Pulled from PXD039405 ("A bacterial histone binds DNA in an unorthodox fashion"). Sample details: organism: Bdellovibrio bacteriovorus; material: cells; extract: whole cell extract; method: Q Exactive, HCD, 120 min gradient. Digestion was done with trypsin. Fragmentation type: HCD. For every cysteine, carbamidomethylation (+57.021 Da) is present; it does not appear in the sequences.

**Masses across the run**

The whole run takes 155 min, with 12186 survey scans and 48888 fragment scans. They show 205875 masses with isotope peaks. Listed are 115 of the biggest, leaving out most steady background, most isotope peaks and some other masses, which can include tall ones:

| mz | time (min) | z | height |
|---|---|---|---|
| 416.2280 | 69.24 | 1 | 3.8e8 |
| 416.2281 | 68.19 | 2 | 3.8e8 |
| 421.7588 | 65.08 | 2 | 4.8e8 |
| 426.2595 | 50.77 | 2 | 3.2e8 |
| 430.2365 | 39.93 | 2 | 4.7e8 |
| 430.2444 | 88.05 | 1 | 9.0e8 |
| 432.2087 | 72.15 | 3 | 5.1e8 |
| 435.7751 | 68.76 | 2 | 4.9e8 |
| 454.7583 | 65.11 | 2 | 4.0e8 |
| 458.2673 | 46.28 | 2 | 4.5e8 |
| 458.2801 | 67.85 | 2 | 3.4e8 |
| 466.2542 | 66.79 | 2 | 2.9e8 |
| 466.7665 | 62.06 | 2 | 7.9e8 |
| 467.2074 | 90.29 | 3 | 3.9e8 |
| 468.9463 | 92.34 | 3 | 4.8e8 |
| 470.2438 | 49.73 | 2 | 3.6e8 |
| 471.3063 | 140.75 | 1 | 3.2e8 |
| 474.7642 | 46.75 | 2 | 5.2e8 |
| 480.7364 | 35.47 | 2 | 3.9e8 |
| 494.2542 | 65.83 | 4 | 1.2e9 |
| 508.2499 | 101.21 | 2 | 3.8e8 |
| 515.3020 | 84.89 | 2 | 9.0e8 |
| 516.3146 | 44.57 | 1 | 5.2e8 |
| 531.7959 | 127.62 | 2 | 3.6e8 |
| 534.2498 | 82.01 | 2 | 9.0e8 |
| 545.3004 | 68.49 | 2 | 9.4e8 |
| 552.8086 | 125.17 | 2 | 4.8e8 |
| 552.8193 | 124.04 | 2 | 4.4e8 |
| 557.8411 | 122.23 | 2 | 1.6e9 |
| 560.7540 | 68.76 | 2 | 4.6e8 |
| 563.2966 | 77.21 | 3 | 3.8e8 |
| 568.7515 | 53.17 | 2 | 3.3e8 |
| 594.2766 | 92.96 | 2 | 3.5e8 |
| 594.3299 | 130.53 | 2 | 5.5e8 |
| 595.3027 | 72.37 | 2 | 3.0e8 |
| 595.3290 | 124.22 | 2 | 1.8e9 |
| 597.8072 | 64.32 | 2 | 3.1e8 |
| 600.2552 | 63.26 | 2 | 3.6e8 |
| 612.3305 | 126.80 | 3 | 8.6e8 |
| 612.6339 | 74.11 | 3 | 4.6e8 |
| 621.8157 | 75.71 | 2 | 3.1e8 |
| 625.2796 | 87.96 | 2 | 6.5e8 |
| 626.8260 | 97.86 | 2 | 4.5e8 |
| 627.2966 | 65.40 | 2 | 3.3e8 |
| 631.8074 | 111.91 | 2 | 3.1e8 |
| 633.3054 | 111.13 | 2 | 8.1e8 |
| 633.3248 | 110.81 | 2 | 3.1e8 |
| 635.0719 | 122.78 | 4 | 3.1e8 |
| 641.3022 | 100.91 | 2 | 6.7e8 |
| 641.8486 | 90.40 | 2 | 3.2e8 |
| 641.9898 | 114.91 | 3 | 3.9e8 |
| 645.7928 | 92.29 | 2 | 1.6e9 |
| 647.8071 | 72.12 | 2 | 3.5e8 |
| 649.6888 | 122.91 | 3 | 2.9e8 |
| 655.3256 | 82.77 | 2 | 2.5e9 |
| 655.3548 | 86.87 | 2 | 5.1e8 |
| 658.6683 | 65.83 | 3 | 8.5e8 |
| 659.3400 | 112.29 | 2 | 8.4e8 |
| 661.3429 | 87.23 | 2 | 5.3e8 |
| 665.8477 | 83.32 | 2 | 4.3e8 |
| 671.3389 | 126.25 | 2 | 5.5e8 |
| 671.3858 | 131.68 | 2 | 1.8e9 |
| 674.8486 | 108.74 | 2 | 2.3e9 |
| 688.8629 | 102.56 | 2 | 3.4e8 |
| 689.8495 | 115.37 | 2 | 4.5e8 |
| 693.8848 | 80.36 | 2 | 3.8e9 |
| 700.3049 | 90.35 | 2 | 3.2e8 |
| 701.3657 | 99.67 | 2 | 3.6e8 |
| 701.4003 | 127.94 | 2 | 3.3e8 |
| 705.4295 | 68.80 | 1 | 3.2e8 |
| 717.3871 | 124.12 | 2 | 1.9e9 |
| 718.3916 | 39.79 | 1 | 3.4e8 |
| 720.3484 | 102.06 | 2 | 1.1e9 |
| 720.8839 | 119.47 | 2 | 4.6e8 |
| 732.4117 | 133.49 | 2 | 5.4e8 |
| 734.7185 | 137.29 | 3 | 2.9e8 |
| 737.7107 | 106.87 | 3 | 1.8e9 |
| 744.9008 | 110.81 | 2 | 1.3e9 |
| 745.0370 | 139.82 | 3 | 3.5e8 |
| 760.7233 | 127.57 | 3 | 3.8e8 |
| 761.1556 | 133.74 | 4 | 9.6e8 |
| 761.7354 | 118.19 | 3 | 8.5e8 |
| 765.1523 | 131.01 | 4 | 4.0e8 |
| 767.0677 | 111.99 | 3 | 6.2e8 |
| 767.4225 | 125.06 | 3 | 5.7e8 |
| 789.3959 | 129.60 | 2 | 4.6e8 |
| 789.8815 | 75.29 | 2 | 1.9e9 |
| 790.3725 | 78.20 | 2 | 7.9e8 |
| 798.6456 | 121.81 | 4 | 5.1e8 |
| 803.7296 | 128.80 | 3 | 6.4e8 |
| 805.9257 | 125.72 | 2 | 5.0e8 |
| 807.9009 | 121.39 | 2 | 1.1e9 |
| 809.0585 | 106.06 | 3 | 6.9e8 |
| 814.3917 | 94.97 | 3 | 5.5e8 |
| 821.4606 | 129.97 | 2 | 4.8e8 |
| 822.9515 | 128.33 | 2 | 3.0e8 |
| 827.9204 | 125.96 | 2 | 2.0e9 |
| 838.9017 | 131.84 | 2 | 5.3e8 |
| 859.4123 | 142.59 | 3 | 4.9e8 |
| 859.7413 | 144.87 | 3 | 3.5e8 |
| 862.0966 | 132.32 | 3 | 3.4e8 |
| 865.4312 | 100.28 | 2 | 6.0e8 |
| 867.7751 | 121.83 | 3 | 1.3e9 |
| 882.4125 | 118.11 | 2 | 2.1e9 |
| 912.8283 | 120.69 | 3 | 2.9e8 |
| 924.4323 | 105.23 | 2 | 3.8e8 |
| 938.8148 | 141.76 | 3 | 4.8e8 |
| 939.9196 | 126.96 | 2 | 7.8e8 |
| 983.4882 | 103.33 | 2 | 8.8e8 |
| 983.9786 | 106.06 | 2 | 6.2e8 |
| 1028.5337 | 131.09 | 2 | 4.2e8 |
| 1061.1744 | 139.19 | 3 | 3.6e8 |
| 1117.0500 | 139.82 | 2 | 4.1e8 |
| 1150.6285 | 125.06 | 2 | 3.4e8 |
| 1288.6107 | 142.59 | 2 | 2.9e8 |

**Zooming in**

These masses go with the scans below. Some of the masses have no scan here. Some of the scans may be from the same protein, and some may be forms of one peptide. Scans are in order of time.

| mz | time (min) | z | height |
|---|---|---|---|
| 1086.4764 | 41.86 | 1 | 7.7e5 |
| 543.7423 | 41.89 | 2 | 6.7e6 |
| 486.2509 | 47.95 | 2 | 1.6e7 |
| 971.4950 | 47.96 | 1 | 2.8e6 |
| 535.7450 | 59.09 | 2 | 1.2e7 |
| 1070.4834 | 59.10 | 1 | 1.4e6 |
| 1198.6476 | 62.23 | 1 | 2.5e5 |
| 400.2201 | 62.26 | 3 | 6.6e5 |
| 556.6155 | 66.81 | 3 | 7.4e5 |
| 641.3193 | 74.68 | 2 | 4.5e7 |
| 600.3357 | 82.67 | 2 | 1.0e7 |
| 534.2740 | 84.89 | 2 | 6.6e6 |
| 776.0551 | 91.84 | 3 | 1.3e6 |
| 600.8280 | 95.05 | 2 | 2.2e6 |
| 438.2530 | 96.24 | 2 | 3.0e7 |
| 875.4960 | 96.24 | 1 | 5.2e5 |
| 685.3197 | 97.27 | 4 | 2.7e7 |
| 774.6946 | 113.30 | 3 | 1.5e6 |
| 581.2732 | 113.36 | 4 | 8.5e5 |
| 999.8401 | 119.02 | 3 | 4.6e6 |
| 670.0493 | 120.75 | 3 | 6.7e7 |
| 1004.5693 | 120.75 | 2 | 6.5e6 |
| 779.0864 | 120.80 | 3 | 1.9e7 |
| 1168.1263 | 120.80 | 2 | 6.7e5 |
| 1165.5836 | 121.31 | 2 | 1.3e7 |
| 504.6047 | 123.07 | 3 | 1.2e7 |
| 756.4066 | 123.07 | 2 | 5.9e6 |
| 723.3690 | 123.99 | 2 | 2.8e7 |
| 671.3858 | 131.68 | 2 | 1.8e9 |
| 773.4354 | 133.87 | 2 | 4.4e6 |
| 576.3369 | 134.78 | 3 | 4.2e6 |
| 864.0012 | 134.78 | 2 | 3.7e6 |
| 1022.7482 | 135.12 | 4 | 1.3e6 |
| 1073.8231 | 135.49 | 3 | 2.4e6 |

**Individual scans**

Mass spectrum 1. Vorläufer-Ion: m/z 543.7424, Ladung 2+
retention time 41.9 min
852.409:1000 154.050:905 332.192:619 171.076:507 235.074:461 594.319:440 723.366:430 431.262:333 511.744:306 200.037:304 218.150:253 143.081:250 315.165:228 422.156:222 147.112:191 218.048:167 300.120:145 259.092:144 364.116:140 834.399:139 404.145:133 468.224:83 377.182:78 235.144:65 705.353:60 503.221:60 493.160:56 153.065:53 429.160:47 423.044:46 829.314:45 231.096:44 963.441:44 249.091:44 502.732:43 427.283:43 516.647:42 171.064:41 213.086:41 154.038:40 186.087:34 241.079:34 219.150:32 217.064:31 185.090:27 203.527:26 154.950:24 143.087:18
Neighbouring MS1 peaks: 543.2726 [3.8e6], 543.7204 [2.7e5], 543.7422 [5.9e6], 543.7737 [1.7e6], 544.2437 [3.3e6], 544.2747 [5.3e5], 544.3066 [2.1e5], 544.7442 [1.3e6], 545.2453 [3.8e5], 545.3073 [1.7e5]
Annotation:
ion	m/z
y(1)	147.112
b(2)-CH4SO	171.076
int NA	186.087
b(2)-H2O	217.064
y(2)	218.150
y(2) 13C	219.150
int EE-CO	231.096
b(2)	235.074
int EE-H2O	241.079
int EE	259.092
b(3)-CH4SO	300.120
y(3)-NH3	315.165
y(3)	332.192
b(3)	364.116
int YVN	377.182
int EEY-H2O	404.145
int EEY	422.156
b(4)-CH4SO	429.160
y(4)	431.262
b(4)	493.160
parent-CH4SO 2+	511.744
y(5)	594.319
y(6)-H2O	705.353
y(6)	723.366
y(7)-H2O	834.399
y(7)	852.409
Rank 1: SM[Oxidation]EEYVNAK (confidence 99%)
Protein: UDP-N-acetylmuramoylalanine--D-glutamate ligase (murD, Q6MIF8)

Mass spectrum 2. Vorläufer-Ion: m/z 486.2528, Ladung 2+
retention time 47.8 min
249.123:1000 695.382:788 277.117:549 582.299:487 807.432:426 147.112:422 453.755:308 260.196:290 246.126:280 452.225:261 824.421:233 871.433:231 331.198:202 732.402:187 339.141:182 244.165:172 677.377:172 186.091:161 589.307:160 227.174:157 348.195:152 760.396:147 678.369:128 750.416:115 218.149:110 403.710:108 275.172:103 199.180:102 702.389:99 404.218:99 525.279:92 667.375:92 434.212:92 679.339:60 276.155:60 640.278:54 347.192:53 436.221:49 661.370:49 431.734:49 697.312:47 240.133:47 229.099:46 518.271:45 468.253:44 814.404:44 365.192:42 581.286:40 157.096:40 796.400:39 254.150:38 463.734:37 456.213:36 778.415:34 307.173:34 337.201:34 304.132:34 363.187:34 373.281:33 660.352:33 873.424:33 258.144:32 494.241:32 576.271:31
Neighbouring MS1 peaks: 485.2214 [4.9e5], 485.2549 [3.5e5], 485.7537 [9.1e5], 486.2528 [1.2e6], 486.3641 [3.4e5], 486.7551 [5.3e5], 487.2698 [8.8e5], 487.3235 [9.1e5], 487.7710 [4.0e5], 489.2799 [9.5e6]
Annotation:
ion	m/z
y(1)	147.112
y(2)	244.165
a(2)	249.123
b(2)	277.117
y(3)	331.198
int GGHS	339.141
y(7) 2+	348.195
int LGGH	365.192
y(8)-H2O 2+	403.710
y(4)	468.253
y(5)	525.279
y(6)	582.299
y(7)-H2O	677.377
y(7)	695.382
y(8)	824.421
Rank 1: FELGGHSPK (confidence 99%)
Protein: UDP-N-acetylmuramoylalanine--D-glutamate ligase (murD, Q6MIF8)

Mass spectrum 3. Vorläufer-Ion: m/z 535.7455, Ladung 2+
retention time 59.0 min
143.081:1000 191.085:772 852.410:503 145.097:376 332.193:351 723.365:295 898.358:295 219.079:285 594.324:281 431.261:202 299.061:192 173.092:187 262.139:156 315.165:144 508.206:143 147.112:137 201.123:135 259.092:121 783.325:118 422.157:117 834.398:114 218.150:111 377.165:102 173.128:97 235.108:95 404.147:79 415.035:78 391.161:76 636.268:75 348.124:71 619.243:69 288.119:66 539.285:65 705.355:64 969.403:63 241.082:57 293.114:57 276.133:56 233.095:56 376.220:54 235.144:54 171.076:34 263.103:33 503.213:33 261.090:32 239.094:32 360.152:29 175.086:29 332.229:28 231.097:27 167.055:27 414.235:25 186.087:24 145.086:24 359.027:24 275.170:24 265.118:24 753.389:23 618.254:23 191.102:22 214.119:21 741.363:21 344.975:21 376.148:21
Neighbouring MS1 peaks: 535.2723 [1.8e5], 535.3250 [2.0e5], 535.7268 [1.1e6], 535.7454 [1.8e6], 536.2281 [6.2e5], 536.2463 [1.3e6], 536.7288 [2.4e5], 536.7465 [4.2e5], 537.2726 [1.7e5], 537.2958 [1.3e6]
Against scan 1, this peptide measures about 15.99 Da lighter. Shared peaks include that scan's y(1), y(2), y(3), y(4), y(5), y(6) and y(7). Moved by the same mass: scan 1's b(2) to 219.079, b(3) to 348.124.
Annotation:
ion	m/z
y(1)	147.112
int NA	186.087
a(2)	191.085
y(2)-NH3	201.123
int VN	214.119
y(2)	218.150
b(2)	219.079
int EE-CO	231.097
int ME-CO	233.095
int EE-H2O	241.082
int EE	259.092
int ME	261.090
int EY-CO	265.118
int EY	293.114
y(3)-NH3	315.165
y(3)	332.193
b(3)	348.124
int EEY-H2O	404.147
y(4)-NH3	414.235
int EEY	422.157
y(4)	431.261
y(5)	594.324
y(6)-H2O	705.355
y(6)	723.365
y(7)-H2O	834.398
y(7)	852.410
Rank 1: SMEEYVNAK (confidence 99%)
Protein: UDP-N-acetylmuramoylalanine--D-glutamate ligase (murD, Q6MIF8)

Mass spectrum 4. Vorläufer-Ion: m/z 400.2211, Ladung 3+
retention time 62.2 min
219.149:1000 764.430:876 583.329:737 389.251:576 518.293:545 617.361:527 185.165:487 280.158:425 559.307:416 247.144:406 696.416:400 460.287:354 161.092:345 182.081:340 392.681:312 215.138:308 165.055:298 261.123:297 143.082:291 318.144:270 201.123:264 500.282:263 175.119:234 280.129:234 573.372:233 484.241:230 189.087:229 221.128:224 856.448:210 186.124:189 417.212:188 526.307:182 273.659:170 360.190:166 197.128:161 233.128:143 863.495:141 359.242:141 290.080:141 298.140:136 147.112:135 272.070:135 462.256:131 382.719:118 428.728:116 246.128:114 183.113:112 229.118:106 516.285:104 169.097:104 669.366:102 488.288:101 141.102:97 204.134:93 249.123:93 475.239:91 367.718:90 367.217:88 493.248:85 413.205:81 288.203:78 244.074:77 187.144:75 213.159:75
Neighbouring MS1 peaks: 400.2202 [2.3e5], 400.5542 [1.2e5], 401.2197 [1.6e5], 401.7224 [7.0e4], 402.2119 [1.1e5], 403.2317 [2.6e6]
Annotation:
ion	m/z
y(1)	175.119
a(2)	185.165
y(3)-H2O 2+	186.124
b(2)	213.159
y(2)	288.203
y(3)	389.251
y(7) 2+	428.728
y(8)-H2O 2+	484.241
y(8) 2+	493.248
y(4)	526.307
y(5)	583.329
y(6)	696.416
y(7)	856.448
Rank 1: LVECLGHTLR selected as M+1 (confidence 99%)
Protein: Aspartate aminotransferase (B9G79_11495, A0A1Z3N9M2)

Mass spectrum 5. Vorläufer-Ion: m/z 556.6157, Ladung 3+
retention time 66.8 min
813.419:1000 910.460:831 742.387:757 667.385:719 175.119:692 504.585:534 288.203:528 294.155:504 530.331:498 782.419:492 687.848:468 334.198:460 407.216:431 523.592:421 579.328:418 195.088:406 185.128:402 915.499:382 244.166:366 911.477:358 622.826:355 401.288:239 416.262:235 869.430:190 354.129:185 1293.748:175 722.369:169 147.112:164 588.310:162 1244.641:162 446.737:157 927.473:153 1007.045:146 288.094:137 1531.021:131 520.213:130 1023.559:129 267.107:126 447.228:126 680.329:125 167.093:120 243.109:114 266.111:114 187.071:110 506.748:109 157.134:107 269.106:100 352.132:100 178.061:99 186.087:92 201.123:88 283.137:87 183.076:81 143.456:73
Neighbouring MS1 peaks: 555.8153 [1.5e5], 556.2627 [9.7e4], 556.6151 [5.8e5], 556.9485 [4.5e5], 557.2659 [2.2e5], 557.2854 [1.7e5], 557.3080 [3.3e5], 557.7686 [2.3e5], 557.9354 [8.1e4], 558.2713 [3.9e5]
Annotation:
ion	m/z
y(1)	175.119
y(2)	288.203
b(3)	294.155
y(5) 2+	334.198
int MGY	352.132
y(3)	401.288
y(7)-H2O 2+	446.737
y(7)-NH3 2+	447.228
y(12) 3+	504.585
y(13) 3+	523.592
y(4)	530.331
y(5)	667.385
y(11) 2+	687.848
y(6)	782.419
y(7)	910.460
y(8)	1023.559
Rank 1: VGHMGYIQDHELIR (confidence 99%)
Protein: Aspartate aminotransferase (B9G79_11495, A0A1Z3N9M2)
Probable second peptide in the scan: ADGQYYLQR (2+, m/z 557.27): b(2) 187.071, y(3) 416.262, y(4) 579.328, y(5) 742.387, y(7) 927.473

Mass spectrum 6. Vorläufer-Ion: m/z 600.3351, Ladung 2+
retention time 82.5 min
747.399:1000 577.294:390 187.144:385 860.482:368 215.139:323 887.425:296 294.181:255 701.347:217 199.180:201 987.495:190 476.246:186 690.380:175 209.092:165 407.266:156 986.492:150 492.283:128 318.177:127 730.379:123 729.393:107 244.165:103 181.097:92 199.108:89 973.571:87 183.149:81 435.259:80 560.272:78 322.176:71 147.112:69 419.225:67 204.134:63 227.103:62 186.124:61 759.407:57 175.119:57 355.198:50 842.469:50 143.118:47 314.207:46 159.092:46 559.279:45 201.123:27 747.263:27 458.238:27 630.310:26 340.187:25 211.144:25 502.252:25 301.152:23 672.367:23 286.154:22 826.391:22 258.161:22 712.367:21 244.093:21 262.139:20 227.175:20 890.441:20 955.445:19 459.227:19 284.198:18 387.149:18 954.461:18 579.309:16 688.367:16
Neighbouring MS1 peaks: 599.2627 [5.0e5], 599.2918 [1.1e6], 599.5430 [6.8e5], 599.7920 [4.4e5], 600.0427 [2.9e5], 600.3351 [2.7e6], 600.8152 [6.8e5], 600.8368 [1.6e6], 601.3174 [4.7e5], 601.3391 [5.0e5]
Annotation:
ion	m/z
y(1)	147.112
int PI-CO	183.149
y(2)-H2O	186.124
a(2)	199.108
int II-CO	199.180
y(2)	204.134
b(2)-H2O	209.092
int PI	211.144
b(2)	227.103
int II	227.175
int IIG	284.198
y(3)-NH3	301.152
y(3)	318.177
b(3)-H2O	322.176
b(3)	340.187
y(4)	419.225
b(4)-H2O	435.259
y(5)-H2O	458.238
y(5)	476.246
b(5)-H2O	492.283
y(6)-H2O	559.279
y(6)-NH3	560.272
y(6)	577.294
y(7)-H2O	672.367
y(7)	690.380
y(8)-H2O	729.393
y(8)-NH3	730.379
y(8)	747.399
y(9)-H2O	842.469
y(9)	860.482
y(10)	973.571
Rank 1: EPIIGLTGTNGK (confidence 99%)
Protein: UDP-N-acetylmuramoylalanine--D-glutamate ligase (murD, Q6MIF8)
Probable second peptide in the scan: TLVWAQEEPK (2+, m/z 600.82): b(2) 215.139, y(2) 244.165, b(3) 314.207, y(4) 502.252, y(5) 630.310, y(6) 701.347, y(7) 887.425, y(8) 986.492

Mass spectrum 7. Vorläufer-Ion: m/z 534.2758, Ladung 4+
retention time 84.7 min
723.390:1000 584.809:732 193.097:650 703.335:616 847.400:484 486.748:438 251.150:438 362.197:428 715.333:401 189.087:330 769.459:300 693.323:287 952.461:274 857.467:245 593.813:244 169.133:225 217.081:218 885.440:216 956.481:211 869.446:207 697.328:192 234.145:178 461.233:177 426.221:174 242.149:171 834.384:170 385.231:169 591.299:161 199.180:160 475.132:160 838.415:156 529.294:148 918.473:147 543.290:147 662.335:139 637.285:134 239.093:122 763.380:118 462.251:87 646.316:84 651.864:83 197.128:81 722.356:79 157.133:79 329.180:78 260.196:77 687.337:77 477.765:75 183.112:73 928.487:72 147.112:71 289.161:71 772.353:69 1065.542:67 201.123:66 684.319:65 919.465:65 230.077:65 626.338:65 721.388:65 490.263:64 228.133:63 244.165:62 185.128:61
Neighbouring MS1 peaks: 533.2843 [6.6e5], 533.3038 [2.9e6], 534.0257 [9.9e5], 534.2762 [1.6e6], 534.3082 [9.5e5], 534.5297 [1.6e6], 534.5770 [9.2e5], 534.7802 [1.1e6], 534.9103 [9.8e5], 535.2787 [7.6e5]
Annotation:
ion	m/z
y(1)	147.112
y(2)-NH3	201.123
b(2)	251.150
y(3)-NH3	329.180
y(4)	461.233
b(8) 2+	486.748
b(9) 2+	543.290
b(10)-H2O 2+	584.809
b(10) 2+	593.813
y(6)	646.316
y(7)	703.335
b(6)	721.388
y(8)	834.384
y(16) 2+	885.440
Rank 1: LHLEEVHNITIMGGQDQAK selected as M+1 (confidence 99%)
Protein: Aspartate aminotransferase (B9G79_11495, A0A1Z3N9M2)

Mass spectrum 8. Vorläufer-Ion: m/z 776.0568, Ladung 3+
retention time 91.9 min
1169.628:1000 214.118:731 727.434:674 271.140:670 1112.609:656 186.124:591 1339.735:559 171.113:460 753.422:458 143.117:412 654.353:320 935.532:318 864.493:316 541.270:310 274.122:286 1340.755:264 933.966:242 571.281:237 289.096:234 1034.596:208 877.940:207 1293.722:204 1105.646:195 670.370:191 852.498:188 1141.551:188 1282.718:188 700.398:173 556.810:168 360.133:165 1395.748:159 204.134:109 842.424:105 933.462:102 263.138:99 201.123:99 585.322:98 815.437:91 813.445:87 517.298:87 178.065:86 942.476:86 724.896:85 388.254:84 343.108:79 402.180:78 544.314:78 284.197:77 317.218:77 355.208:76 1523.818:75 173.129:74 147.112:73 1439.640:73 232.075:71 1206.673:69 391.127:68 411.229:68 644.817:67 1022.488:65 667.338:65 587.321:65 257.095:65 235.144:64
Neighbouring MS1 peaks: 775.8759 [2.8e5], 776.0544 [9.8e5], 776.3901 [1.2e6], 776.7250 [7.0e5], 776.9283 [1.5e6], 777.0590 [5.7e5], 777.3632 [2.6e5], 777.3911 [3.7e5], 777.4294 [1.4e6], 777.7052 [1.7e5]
Annotation:
ion	m/z
a(2)	143.117
y(1)	147.112
b(2)	171.113
y(2)-H2O	186.124
y(2)	204.134
b(3)	284.197
y(3)	317.218
int CQA	360.133
y(4)	388.254
int CET	391.127
int LCQ	402.180
y(5)	517.298
y(11)-H2O 2+	544.314
y(7)	727.434
y(16) 2+	842.424
y(8)	864.493
y(17) 2+	877.940
y(18)-NH3 2+	933.462
y(9)	935.532
y(10)	1034.596
y(11)	1105.646
y(12)	1206.673
y(13)	1293.722
y(15)	1523.818
Rank 1: AVLCQACETSTAVAHPIEALGK (confidence 99%)
Protein: Aspartate aminotransferase (B9G79_11495, A0A1Z3N9M2)
Probable second peptide in the scan: NVGLGPYVVIGEHAK (2+, m/z 776.93): b(2) 214.118, b(3) 271.140, y(3) 355.208, y(5) 541.270, y(6) 654.353, y(7) 753.422, y(8) 852.498, y(10) 1112.609, y(11) 1169.628, y(12) 1282.718, y(13) 1339.735

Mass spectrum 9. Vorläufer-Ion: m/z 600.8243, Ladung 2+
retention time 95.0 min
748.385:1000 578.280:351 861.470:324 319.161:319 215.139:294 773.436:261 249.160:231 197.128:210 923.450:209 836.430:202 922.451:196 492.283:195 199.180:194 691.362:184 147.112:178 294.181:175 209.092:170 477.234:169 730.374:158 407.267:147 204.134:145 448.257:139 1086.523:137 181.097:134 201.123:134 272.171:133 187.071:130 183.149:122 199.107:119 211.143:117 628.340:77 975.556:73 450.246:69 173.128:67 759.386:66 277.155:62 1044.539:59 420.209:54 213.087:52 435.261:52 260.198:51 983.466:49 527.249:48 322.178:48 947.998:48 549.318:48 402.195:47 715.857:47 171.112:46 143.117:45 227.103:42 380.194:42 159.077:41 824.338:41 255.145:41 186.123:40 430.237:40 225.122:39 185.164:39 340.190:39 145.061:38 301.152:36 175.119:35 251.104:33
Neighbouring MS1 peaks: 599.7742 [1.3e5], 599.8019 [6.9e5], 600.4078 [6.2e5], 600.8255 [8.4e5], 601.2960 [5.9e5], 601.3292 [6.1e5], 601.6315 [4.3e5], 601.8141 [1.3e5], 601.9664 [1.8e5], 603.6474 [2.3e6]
Relative to scan 6, this peptide measures about 0.98 Da heavier. Recurring here: that scan's b(2), b(3), y(1) and y(2). Shifted by that mass: that scan's y(3) to 319.161, y(4) to 420.209, y(5) to 477.234, y(6) to 578.280, y(7) to 691.362.
Annotation:
ion	m/z
int IG-CO	143.117
y(1)	147.112
int TG	159.077
int IG	171.112
int PI-CO	183.149
y(2)-H2O	186.123
int LT-H2O	197.128
a(2)	199.107
y(2)	204.134
b(2)-H2O	209.092
int PI	211.143
int LT	215.139
b(2)	227.103
y(3)-H2O	301.152
y(3)	319.161
b(3)-H2O	322.178
b(3)	340.190
y(4)-H2O	402.195
y(4)	420.209
b(4)-H2O	435.261
y(5)	477.234
b(5)-H2O	492.283
y(6)	578.280
y(7)	691.362
y(8)-H2O	730.374
y(8)	748.385
y(9)	861.470
Rank 1: EPIIGLTGTN[Deamidated]GK (confidence 99%)
Protein: UDP-N-acetylmuramoylalanine--D-glutamate ligase (murD, Q6MIF8)

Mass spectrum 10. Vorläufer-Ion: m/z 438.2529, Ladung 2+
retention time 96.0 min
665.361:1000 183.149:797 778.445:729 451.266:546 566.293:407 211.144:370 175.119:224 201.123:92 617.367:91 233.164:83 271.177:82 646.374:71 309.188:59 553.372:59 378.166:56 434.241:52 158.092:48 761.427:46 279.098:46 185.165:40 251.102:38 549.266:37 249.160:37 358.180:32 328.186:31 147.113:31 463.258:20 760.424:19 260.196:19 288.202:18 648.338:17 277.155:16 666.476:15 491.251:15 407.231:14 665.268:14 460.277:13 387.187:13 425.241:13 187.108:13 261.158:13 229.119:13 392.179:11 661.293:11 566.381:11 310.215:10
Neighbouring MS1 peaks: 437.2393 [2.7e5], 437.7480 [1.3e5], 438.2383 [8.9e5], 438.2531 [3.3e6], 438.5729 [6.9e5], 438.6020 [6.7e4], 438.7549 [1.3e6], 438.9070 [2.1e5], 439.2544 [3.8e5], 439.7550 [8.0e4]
Annotation:
ion	m/z
y(1)-NH3	158.092
y(1)	175.119
a(2)	183.149
b(2)	211.144
int YL-CO	249.160
int DY-CO	251.102
y(2)-NH3	271.177
int YL	277.155
int DY	279.098
y(2)	288.202
b(3)	310.215
int LVD	328.186
int VDY	378.166
int DYL	392.179
b(4)-H2O	407.231
b(4)	425.241
y(3)-NH3	434.241
y(3)	451.266
int LVDY	491.251
y(4)-NH3	549.266
y(4)	566.293
y(5)-NH3	648.338
y(5)	665.361
y(6)	778.445
Rank 1: PLVDYLR (confidence 99%)
Protein: UDP-N-acetylmuramoylalanine--D-glutamate ligase (murD, Q6MIF8)

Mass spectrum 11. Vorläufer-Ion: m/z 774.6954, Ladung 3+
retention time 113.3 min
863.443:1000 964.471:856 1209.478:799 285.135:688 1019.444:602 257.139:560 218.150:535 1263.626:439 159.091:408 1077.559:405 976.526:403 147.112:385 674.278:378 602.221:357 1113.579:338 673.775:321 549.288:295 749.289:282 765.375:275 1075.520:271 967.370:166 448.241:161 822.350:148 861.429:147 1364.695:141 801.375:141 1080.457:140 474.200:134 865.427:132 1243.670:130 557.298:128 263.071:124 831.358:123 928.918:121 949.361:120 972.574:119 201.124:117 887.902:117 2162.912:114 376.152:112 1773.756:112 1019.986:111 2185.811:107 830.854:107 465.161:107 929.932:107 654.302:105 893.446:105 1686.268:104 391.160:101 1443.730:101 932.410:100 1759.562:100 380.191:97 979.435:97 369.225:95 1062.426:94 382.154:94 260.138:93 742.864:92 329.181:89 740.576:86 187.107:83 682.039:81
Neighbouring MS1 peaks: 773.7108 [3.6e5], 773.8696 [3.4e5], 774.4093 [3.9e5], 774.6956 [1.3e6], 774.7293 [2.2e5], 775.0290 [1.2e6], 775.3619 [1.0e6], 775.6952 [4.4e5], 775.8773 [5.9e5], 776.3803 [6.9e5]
Annotation:
ion	m/z
y(1)	147.112
y(2)-NH3	201.124
y(2)	218.150
a(2)	257.139
b(2)	285.135
y(3)-H2O	329.181
y(7)-NH3 2+	380.191
b(3)-H2O	382.154
y(4)	448.241
int FDSD	465.161
y(5)	549.288
y(10) 2+	557.298
b(5)	602.221
b(11) 2+	673.775
b(11) 2+ 13C	674.278
b(6)	749.289
b(14)-NH3 2+	822.350
b(14) 2+	830.854
b(14) 2+ 13C	831.358
y(8)	863.443
b(16)-H2O 2+	928.918
b(8)-H2O	949.361
b(8)	967.370
y(9)	976.526
b(17)-H2O 2+	979.435
b(9)-H2O	1062.426
b(9)	1080.457
y(10)	1113.579
b(10)	1209.478
Rank 1: HFDSDFMSLEHISNITTEAK (confidence 99%)
Protein: Aspartate aminotransferase (B9G79_11495, A0A1Z3N9M2)

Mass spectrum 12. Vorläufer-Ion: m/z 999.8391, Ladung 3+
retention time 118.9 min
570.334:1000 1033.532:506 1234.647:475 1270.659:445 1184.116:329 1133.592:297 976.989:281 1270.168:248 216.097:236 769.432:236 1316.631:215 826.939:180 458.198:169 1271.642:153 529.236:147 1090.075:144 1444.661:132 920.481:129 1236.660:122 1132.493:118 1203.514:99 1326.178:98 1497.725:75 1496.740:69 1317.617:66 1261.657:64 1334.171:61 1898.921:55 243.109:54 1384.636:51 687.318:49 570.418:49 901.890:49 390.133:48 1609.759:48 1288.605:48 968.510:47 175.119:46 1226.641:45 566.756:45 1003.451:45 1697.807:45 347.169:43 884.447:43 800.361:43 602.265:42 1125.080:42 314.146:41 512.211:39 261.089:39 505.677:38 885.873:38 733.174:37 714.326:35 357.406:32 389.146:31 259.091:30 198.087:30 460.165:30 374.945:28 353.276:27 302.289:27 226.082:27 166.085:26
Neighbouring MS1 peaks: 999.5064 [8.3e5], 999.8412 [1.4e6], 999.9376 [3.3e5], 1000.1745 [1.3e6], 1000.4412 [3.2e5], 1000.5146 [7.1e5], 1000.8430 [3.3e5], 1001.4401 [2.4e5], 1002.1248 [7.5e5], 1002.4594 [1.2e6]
Annotation:
ion	m/z
y(1)	175.119
b(2)-H2O	198.087
b(2)	216.097
int NQ	243.109
int NQA	314.146
b(4)	458.198
b(5)-NH3	512.211
b(5)	529.236
y(5)	570.334
y(14) 2+	769.432
b(8)-H2O	800.361
y(15) 2+	826.939
y(16) 2+	884.447
y(18) 2+	976.989
y(19) 2+	1033.532
y(20) 2+	1090.075
y(21)-NH3 2+	1125.080
y(21) 2+	1133.592
y(22) 2+	1184.116
y(23) 2+	1234.647
y(11)-NH3	1236.660
y(24)-NH3 2+	1261.657
y(24) 2+	1270.168
y(24) 2+ 13C	1270.659
Rank 1: NTNQATTSILNADDNAVVELARDPAVQR selected as M+1 (confidence 99%)
Protein: UDP-N-acetylmuramoylalanine--D-glutamate ligase (murD, Q6MIF8)

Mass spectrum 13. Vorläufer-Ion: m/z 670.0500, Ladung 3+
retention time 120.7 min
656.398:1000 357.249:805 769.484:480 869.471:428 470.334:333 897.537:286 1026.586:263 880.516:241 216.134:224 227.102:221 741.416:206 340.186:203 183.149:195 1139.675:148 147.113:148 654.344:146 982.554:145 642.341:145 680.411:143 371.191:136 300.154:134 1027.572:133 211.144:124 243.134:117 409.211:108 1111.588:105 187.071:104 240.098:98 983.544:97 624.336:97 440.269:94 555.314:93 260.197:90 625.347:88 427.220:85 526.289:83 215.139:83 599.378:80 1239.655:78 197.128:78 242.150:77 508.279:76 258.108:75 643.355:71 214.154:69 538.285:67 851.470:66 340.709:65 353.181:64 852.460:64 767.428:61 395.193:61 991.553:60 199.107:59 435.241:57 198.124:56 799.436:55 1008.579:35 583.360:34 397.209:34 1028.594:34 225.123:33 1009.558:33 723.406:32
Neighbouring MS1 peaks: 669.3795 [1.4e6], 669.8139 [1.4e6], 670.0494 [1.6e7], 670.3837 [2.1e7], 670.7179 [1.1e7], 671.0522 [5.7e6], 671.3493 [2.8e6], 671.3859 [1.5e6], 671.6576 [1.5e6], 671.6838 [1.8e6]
Annotation:
ion	m/z
y(1)	147.113
int LP-CO	183.149
int GE	187.071
b(2)-H2O	198.124
b(2)-NH3	199.107
int LP	211.144
int QL-CO	214.154
int EL-CO	215.139
b(2)	216.134
int EL-H2O	225.123
int PE	227.102
int EQ-H2O	240.098
int QL	242.150
int EL	243.134
int EQ	258.108
y(2)	260.197
int LGE	300.154
int PEL	340.186
int QLE-H2O	353.181
y(3)	357.249
int QLE	371.191
int GELP	397.209
int PELS	427.220
b(8) 2+	435.241
y(8)-H2O 2+	440.269
y(4)	470.334
int PELSV	526.289
b(5)-NH3	538.285
b(5)	555.314
y(5)	599.378
b(6)-H2O	624.336
b(6)	642.341
int PELSVQ	654.344
y(6)	656.398
b(7)-H2O	723.406
b(7)	741.416
y(7)	769.484
b(8)-H2O	851.470
b(8)	869.471
y(8)-NH3	880.516
y(8)	897.537
b(9)	982.554
y(9)-H2O	1008.579
y(9)-NH3	1009.558
y(9)	1026.586
b(10)	1111.588
y(10)	1139.675
b(11)	1239.655
Rank 1: SKPELSVQLEQLGELPIK (confidence 99%)
Protein: UDP-N-acetylmuramoylalanine--D-glutamate ligase (murD, Q6MIF8)

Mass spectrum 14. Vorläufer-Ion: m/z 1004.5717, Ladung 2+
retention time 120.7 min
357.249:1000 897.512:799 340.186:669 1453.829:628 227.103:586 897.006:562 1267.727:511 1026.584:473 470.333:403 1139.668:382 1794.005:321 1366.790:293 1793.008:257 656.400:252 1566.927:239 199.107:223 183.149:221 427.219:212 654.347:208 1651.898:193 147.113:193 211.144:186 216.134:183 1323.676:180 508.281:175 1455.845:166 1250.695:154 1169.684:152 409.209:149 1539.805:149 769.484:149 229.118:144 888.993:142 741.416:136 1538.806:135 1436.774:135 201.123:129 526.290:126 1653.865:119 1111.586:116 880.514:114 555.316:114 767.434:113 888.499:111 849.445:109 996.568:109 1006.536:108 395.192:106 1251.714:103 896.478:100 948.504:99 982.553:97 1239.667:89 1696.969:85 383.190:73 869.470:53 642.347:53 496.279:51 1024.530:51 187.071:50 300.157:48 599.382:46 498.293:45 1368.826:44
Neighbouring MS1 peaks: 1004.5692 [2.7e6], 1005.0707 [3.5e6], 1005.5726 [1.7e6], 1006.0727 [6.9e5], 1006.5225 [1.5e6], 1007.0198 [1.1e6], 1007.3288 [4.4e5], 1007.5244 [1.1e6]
Same neutral mass as scan 13, in a different charge state and at about the same time. Recurring here: that scan's y(1), y(3), y(4), y(5), y(6), y(7), y(9) and y(10).
Annotation:
ion	m/z
y(1)	147.113
int LP-CO	183.149
int GE	187.071
b(2)-NH3	199.107
int LS	201.123
int LP	211.144
b(2)	216.134
int PE	227.103
int LGE	300.157
int PEL	340.186
y(3)	357.249
int PELS	427.219
y(4)	470.333
int PELSV	526.290
b(5)	555.316
y(5)	599.382
b(6)	642.347
int PELSVQ	654.347
y(6)	656.400
b(7)	741.416
y(7)	769.484
b(8)	869.470
y(8)-NH3	880.514
y(16)-NH3 2+	888.499
y(16) 2+	897.006
y(16) 2+ 13C	897.512
b(9)	982.553
y(9)	1026.584
b(10)	1111.586
y(10)	1139.668
b(11)	1239.667
y(11)-NH3	1250.695
y(11)	1267.727
y(12)	1366.790
y(13)	1453.829
b(14)	1538.806
b(14) 13C	1539.805
y(14)	1566.927
b(15)	1651.898
y(16)	1793.008
y(16) 13C	1794.005
Rank 1: SKPELSVQLEQLGELPIK (confidence 99%)
Protein: UDP-N-acetylmuramoylalanine--D-glutamate ligase (murD, Q6MIF8)

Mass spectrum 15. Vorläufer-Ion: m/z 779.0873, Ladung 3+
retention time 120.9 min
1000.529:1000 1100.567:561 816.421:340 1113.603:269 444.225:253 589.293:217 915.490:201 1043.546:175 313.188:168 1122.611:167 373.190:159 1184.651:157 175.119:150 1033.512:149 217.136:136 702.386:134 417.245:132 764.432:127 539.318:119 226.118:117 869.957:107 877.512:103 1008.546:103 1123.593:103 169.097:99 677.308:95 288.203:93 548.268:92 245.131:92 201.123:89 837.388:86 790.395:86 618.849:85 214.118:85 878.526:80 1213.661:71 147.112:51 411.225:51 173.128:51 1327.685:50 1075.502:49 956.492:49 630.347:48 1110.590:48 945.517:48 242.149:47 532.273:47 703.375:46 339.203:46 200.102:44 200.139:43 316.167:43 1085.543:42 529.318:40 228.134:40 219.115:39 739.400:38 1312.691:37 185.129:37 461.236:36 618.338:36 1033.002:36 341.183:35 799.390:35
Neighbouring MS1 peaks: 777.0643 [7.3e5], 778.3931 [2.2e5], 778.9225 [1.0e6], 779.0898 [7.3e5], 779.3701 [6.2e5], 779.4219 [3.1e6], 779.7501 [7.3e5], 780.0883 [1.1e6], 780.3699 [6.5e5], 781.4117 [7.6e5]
Annotation:
ion	m/z
y(1)	175.119
int IGG	228.134
y(2)	288.203
int PQI	339.203
int QIM	373.190
int PALE	411.225
y(3)	417.245
y(4)	532.273
b(5)	539.318
y(5)	589.293
b(11) 2+	618.338
y(6)	702.386
b(7)	764.432
y(7)-NH3	799.390
y(7)	816.421
b(8)	877.512
y(8)	915.490
b(9)	1008.546
y(10)	1043.546
y(11)	1100.567
y(12)	1213.661
y(13)	1327.685
Rank 1: KPALEPQIMNIGGAVNIGDEIR (confidence 99%)
Protein: UDP-N-acetylmuramoylalanine--D-glutamate ligase (murD, Q6MIF8)

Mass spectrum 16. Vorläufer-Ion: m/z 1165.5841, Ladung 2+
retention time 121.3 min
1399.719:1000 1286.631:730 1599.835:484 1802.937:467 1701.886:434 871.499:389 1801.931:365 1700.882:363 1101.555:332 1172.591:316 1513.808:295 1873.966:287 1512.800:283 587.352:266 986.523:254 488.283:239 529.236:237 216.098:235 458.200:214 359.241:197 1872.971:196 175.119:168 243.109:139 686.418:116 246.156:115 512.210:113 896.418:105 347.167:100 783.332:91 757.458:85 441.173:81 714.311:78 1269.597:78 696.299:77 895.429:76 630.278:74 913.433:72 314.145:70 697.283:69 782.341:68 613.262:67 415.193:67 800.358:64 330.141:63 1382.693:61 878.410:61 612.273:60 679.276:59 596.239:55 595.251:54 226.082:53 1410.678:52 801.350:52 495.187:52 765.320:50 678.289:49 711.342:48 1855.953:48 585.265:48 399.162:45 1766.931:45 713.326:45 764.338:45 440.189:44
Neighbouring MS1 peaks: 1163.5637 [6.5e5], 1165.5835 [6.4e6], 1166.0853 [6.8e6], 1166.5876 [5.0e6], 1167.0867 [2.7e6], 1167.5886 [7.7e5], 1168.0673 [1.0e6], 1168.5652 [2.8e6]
Annotation:
ion	m/z
y(1)	175.119
b(2)	216.098
int NQ	243.109
y(2)	246.156
int NQA	314.145
b(3)	330.141
y(3)	359.241
int TNQA	415.193
b(4)-H2O	440.189
b(4)-NH3	441.173
b(4)	458.200
y(4)	488.283
b(5)-NH3	512.210
b(5)	529.236
y(5)	587.352
b(6)-H2O	612.273
b(6)-NH3	613.262
b(6)	630.278
y(6)	686.418
b(7)-H2O	713.326
b(7)-NH3	714.311
y(7)	757.458
b(8)-H2O	800.358
y(8)	871.499
b(9)-H2O	913.433
y(9)	986.523
y(10)	1101.555
y(11)	1172.591
y(12)-NH3	1269.597
y(12)	1286.631
y(13)-NH3	1382.693
y(13)	1399.719
y(14)	1512.800
y(14) 13C	1513.808
y(15)	1599.835
y(16)	1700.882
y(16) 13C	1701.886
y(17)	1801.931
y(17) 13C	1802.937
y(18)-NH3	1855.953
y(18)	1872.971
y(18) 13C	1873.966
Rank 1: NTNQATTSILNADDNAVVELAR (confidence 99%)
Protein: UDP-N-acetylmuramoylalanine--D-glutamate ligase (murD, Q6MIF8)

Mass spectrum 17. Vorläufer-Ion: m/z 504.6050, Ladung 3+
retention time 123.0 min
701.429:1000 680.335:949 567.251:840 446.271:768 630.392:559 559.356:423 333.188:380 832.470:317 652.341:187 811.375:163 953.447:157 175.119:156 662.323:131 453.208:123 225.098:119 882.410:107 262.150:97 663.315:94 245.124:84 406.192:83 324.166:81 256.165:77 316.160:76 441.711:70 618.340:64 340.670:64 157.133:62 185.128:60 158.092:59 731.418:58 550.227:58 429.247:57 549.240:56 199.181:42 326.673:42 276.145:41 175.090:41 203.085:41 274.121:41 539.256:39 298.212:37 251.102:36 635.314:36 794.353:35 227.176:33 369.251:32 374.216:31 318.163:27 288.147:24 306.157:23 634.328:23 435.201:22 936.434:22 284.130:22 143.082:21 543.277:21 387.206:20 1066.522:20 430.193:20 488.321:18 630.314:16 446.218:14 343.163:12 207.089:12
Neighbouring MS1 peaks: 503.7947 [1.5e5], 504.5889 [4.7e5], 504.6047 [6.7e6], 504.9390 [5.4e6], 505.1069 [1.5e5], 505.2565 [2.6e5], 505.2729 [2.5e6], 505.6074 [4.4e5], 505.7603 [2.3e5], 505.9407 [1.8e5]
Annotation:
ion	m/z
int AA	143.082
int AI-CO	157.133
y(1)-NH3	158.092
int MA-CO	175.090
y(1)	175.119
int AI	185.128
int IL-CO	199.181
int MA	203.085
b(2)-H2O	207.089
b(2)	225.098
int IL	227.176
y(2)-NH3	245.124
int AAI	256.165
y(2)	262.150
int MAA	274.121
b(5) 2+	284.130
int AIL	298.212
b(3)-H2O	306.157
y(3)-NH3	316.160
b(3)	324.166
y(3)	333.188
b(6) 2+	340.670
int VEN	343.163
int AAIL	369.251
int IMAA	387.206
b(7) 2+	406.192
y(4)-NH3	429.247
int SVEN	430.193
b(4)-H2O	435.201
b(8) 2+	441.711
y(4)	446.271
b(4)	453.208
a(5)	539.256
b(5)-H2O	549.240
b(5)-NH3	550.227
y(5)	559.356
b(5)	567.251
y(6)	630.392
a(6)	652.341
b(6)-H2O	662.323
b(6)-NH3	663.315
b(6)	680.335
y(7)	701.429
b(7)-NH3	794.353
b(7)	811.375
y(8)	832.470
b(8)	882.410
b(9)	953.447
Rank 1: HSVENIMAAILASR (confidence 50%); HSVENLMAAILASR (confidence 50%)
The sequence fits with Ile and with Leu.
Protein: UDP-N-acetylmuramoylalanine--D-glutamate ligase (murD, Q6MIF8)

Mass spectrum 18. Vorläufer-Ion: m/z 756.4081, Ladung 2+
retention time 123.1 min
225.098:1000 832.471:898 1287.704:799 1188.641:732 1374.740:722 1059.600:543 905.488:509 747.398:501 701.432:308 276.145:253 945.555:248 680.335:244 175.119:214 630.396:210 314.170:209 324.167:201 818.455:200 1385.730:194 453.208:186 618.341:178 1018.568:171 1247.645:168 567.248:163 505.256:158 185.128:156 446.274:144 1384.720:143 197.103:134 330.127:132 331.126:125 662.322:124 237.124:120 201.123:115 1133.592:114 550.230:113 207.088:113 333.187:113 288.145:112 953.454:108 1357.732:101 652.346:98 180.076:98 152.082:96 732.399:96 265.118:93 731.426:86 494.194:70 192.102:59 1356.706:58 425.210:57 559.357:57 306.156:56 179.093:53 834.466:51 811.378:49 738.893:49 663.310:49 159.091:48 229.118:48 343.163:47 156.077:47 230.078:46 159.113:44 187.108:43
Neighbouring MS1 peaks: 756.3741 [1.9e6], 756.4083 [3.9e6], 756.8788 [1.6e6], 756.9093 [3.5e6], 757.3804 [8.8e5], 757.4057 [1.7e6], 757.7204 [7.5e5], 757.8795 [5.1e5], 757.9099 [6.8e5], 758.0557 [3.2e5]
Annotation:
ion	m/z
int SV-CO	159.113
y(1)	175.119
int AI	185.128
int SV	187.108
a(2)	197.103
int VE-CO	201.123
b(2)-H2O	207.088
b(2)	225.098
int VE	229.118
b(3)-H2O	306.156
b(3)	324.167
y(3)	333.187
int VEN	343.163
y(4)	446.274
b(4)	453.208
b(5)-NH3	550.230
y(5)	559.357
b(5)	567.248
y(6)	630.396
a(6)	652.346
b(6)-H2O	662.322
b(6)-NH3	663.310
b(6)	680.335
y(7)	701.432
parent-H2O 2+	747.398
b(7)	811.378
y(8)	832.471
y(9)	945.555
b(9)	953.454
y(10)	1059.600
y(11)	1188.641
y(12)	1287.704
y(13)	1374.740
Rank 1: HSVENIMAAILASR (confidence 45%); HSVENLMAAILASR (confidence 45%)
The sequence fits with Ile and with Leu.
Protein: UDP-N-acetylmuramoylalanine--D-glutamate ligase (murD, Q6MIF8)

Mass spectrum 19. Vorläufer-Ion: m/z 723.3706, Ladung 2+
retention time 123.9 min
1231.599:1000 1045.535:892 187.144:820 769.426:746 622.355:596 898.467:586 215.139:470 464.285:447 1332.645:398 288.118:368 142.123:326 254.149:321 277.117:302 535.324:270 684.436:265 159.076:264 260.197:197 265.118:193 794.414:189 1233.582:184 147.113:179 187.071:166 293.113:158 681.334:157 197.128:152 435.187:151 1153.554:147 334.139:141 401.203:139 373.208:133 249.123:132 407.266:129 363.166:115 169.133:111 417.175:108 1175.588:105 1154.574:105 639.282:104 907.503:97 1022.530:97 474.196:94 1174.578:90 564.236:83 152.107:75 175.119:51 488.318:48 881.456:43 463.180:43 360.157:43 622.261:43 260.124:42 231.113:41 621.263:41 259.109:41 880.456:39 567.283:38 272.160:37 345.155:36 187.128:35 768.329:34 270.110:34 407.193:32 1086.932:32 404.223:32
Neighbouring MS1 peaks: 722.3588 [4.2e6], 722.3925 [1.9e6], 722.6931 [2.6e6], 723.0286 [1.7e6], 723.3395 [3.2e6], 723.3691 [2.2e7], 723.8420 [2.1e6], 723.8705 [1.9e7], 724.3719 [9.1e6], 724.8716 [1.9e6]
Annotation:
ion	m/z
y(1)	147.113
int TG	159.076
int GE	187.071
a(2)	187.144
b(2)-H2O	197.128
b(2)	215.139
int EF-CO	249.123
b(3)-H2O	254.149
int EF-H2O	259.109
y(2)	260.197
int TGE-H2O	270.110
b(3)	272.160
int EF	277.117
int TGE	288.118
int GEF	334.139
int FSAG	363.166
a(4)	373.208
b(4)	401.203
y(3)	407.266
int TGEF	435.187
int GEFE	463.180
y(4)	464.285
y(5)	535.324
y(6)	622.355
y(7)	769.426
y(8)-H2O	880.456
y(8)-H2O 13C	881.456
y(8)	898.467
y(9)	1045.535
y(10)	1174.578
y(10) 13C	1175.588
y(11)	1231.599
y(12)	1332.645
Rank 1: ITGEFEFSAGFIK (confidence 99%)
Protein: UDP-N-acetylmuramoylalanine--D-glutamate ligase (murD, Q6MIF8)
Probable second peptide in the scan: YEMDLLNYATGR (2+, m/z 723.34): y(1) 175.119, b(2) 293.113, y(4) 404.223, y(6) 681.334, y(7) 794.414, y(8) 907.503, y(9) 1022.530

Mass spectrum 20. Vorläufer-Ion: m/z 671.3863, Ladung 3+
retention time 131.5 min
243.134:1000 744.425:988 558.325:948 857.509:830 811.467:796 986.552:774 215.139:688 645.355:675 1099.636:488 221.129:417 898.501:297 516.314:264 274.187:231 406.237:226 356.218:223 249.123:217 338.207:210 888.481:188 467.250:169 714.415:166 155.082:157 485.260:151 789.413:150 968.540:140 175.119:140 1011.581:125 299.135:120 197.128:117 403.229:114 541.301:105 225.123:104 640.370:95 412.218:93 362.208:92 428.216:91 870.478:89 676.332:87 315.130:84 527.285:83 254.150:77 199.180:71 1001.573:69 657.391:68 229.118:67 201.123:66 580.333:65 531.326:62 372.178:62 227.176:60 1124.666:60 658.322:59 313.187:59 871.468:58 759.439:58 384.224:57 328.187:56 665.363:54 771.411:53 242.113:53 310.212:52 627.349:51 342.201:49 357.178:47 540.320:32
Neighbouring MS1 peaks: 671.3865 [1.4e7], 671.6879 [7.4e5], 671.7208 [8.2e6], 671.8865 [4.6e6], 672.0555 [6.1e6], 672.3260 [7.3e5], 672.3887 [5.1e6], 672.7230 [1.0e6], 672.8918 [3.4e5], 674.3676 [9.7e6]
Annotation:
ion	m/z
a(2)	221.129
int SPG	242.113
b(2)	249.123
int PGV	254.150
int PSN	299.135
int IAQ	313.187
int AQD	315.130
int DLV	328.187
int QDL	357.178
b(3)	362.208
y(8) 2+	406.237
int PSNL	412.218
int IAQD	428.216
y(5)-H2O	540.320
y(5)-NH3	541.301
y(5)	558.325
y(6)-NH3	640.370
y(6)	657.391
b(6)-H2O	658.322
b(6)	676.332
y(7)	714.415
b(7)-H2O	771.411
b(7)	789.413
y(8)	811.467
b(8)-H2O	870.478
b(8)	888.481
y(9)	898.501
b(9)	1001.573
y(10)	1011.581
y(11)	1124.666
Rank 1: TFIAQDLVILSPGVPSNLK (confidence 99%)
Protein: UDP-N-acetylmuramoylalanine--D-glutamate ligase (murD, Q6MIF8)

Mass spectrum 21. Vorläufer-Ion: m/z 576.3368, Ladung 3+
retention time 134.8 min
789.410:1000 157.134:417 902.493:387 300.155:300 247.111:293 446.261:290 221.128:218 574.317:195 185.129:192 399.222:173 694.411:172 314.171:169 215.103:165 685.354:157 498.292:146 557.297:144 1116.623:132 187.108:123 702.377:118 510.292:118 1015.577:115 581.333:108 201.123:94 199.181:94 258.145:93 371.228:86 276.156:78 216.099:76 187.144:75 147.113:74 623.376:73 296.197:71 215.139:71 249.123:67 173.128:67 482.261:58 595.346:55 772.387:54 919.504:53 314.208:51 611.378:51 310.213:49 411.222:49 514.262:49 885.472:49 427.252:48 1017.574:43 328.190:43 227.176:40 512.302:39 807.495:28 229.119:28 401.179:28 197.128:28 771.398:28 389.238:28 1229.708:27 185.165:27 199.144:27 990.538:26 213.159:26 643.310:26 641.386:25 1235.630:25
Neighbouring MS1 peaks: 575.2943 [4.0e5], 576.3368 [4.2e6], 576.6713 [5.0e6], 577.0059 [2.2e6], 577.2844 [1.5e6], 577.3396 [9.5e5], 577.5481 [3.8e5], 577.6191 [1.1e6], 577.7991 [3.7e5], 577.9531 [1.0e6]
Annotation:
ion	m/z
y(1)	147.113
a(2)	157.134
int IS-CO	173.128
b(2)	185.129
int VL-CO	185.165
int DV-CO	187.108
int LT-CO	187.144
int LT-H2O	197.128
int VV	199.144
int LI-CO	199.181
int IS	201.123
int VL	213.159
int DV	215.103
int LT	215.139
int SQ	216.099
int LI	227.176
int LD	229.119
y(2)-H2O	258.145
y(2)	276.156
int VLT-H2O	296.197
b(3)	300.155
int DVV	314.171
int VLT	314.208
y(3)-H2O	371.228
y(3)	389.238
b(4)	399.222
int SQQG	401.179
int LDVV	427.252
y(4)	446.261
b(5)	498.292
y(5)-NH3	557.297
y(5)	574.317
b(6)	611.378
y(6)-NH3	685.354
b(7)-H2O	694.411
y(6)	702.377
y(7)-H2O	771.398
y(7)-NH3	772.387
y(7)	789.410
b(8)-H2O	807.495
y(8)-NH3	885.472
y(8)	902.493
y(9)	1015.577
y(10)	1116.623
y(11)	1229.708
Rank 1: ALDVVLTLISQQGLEK (confidence 99%)
Protein: Aspartate aminotransferase (B9G79_11495, A0A1Z3N9M2)

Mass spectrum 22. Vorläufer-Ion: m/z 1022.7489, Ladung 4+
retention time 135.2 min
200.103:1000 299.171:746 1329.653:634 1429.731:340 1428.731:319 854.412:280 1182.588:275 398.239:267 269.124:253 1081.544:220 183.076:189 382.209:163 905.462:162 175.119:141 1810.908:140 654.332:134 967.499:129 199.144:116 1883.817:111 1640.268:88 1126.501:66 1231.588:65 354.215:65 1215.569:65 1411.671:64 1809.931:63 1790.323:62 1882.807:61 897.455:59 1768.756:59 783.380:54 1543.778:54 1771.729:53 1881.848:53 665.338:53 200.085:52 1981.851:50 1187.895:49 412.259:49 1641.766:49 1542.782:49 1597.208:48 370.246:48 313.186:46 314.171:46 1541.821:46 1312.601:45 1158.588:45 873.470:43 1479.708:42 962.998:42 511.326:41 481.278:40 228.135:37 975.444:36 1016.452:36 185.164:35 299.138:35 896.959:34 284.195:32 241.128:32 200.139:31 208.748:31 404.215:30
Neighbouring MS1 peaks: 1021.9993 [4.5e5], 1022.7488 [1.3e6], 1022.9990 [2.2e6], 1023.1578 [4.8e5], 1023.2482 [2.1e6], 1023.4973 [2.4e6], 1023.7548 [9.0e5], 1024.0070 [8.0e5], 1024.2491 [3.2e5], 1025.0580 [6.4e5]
Annotation:
ion	m/z
y(1)	175.119
b(2)-NH3	183.076
int VV	199.144
b(2)	200.103
int QV-CO	200.139
int QV	228.135
int NPG	269.124
int VIA	284.195
b(3)	299.171
int IAE	314.171
a(4)	370.246
int PGNI	382.209
b(4)	398.239
int PGNIV	481.278
b(5)	511.326
y(5)	654.332
y(11) 2+	665.338
y(6)	783.380
y(7)	854.412
y(16)-NH3 2+	896.959
y(16)-NH3 2+ 13C	897.455
y(16) 2+	905.462
y(8)	967.499
y(9)	1081.544
y(10)	1182.588
y(21)-NH3 2+	1215.569
y(11)	1329.653
y(12)	1428.731
y(12) 13C	1429.731
y(13)	1541.821
y(16)	1809.931
Rank 1: AQVVIAEVSSFMLEHCDTFNPGNIVFTNLAENHLDR (confidence 90%)
Protein: UDP-N-acetylmuramoylalanine--D-glutamate ligase (murD, Q6MIF8)

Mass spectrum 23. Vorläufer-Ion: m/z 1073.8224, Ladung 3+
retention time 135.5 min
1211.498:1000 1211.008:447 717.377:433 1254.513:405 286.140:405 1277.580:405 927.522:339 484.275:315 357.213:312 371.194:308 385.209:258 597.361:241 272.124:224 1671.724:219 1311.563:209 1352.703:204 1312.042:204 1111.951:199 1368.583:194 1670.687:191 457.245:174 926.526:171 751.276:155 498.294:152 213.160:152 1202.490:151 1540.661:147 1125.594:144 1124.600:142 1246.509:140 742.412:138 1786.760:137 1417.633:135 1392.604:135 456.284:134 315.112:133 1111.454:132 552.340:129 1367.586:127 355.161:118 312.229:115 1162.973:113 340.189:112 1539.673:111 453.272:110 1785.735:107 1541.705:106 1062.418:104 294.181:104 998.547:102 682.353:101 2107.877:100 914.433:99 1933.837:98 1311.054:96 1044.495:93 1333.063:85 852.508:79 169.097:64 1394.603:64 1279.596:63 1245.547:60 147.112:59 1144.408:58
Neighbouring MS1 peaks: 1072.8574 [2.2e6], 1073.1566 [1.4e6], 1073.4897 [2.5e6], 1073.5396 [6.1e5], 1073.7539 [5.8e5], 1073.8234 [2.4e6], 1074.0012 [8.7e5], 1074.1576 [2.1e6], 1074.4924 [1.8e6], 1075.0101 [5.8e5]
Annotation:
ion	m/z
y(1)	147.112
b(3)	286.140
y(2)	294.181
int PGC	315.112
y(3)	457.245
y(7)	914.433
y(20)-NH3 2+	1202.490
y(20) 2+	1211.008
y(21) 2+	1254.513
y(10)	1277.580
y(22) 2+	1311.054
y(22) 2+ 13C	1311.563
y(23) 2+	1367.586
y(11)	1392.604
y(12)	1539.673
y(14)	1785.735
Rank 1: IGDTVLLSPGCSSFDMFDSFEERGDYFK (confidence 85%)
Protein: a variant or close relative of UDP-N-acetylmuramoylalanine--D-glutamate ligase (murD, Q6MIF8)

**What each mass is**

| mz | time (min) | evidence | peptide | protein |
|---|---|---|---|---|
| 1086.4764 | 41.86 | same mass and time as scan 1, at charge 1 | SM[Oxidation]EEYVNAK | murD |
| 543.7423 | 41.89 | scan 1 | SM[Oxidation]EEYVNAK | murD |
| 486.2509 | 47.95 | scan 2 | FELGGHSPK | murD |
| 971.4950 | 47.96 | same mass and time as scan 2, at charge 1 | FELGGHSPK | murD |
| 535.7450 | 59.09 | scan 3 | SMEEYVNAK | murD |
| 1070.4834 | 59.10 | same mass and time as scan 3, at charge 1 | SMEEYVNAK | murD |
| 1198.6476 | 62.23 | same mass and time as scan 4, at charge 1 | LVECLGHTLR selected as M+1 | Aspartate aminotransferase (A0A1Z3N9M2) |
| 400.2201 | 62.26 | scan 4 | LVECLGHTLR selected as M+1 | Aspartate aminotransferase (A0A1Z3N9M2) |
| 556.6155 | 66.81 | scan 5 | VGHMGYIQDHELIR | Aspartate aminotransferase (A0A1Z3N9M2) |
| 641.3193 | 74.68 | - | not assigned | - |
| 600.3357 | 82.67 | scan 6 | EPIIGLTGTNGK | murD |
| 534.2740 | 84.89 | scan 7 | LHLEEVHNITIMGGQDQAK selected as M+1 | Aspartate aminotransferase (A0A1Z3N9M2) |
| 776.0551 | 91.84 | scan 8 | AVLCQACETSTAVAHPIEALGK | Aspartate aminotransferase (A0A1Z3N9M2) |
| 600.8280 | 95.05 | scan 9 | EPIIGLTGTN[Deamidated]GK | murD |
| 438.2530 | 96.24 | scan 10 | PLVDYLR | murD |
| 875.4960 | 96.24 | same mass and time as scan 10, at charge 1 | PLVDYLR | murD |
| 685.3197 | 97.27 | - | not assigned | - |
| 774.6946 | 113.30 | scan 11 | HFDSDFMSLEHISNITTEAK | Aspartate aminotransferase (A0A1Z3N9M2) |
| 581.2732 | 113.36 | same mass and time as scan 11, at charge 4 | HFDSDFMSLEHISNITTEAK | Aspartate aminotransferase (A0A1Z3N9M2) |
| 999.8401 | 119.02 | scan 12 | NTNQATTSILNADDNAVVELARDPAVQR selected as M+1 | murD |
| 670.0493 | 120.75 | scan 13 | SKPELSVQLEQLGELPIK | murD |
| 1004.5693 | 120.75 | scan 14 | SKPELSVQLEQLGELPIK | murD |
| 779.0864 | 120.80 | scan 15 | KPALEPQIMNIGGAVNIGDEIR | murD |
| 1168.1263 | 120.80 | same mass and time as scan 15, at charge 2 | KPALEPQIMNIGGAVNIGDEIR | murD |
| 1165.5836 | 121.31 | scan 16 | NTNQATTSILNADDNAVVELAR | murD |
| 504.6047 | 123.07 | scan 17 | HSVENIMAAILASR (I or L uncertain) | murD |
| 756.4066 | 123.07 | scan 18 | HSVENIMAAILASR (I or L uncertain) | murD |
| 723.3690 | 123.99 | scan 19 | ITGEFEFSAGFIK | murD |
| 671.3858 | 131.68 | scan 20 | TFIAQDLVILSPGVPSNLK | murD |
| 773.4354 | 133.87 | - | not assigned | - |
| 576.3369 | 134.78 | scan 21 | ALDVVLTLISQQGLEK | Aspartate aminotransferase (A0A1Z3N9M2) |
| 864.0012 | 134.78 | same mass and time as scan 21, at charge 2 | ALDVVLTLISQQGLEK | Aspartate aminotransferase (A0A1Z3N9M2) |
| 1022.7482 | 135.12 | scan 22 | AQVVIAEVSSFMLEHCDTFNPGNIVFTNLAENHLDR | murD |
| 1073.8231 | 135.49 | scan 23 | IGDTVLLSPGCSSFDMFDSFEERGDYFK | a variant or close relative of murD |

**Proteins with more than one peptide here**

- Scans 1, 2, 3, 6, 9, 10, 12, 13, 14, 15, 16, 17, 18, 19, 20, 22 and 23: 13 peptides of UDP-N-acetylmuramoylalanine--D-glutamate ligase (murD, Q6MIF8) or of its close relatives.
- Scans 4, 5, 7, 8, 11 and 21: 6 peptides of Aspartate aminotransferase (B9G79_11495, A0A1Z3N9M2). These scans cover residues 133-154, 249-264, 312-330 and 336-379 of its 386 residues.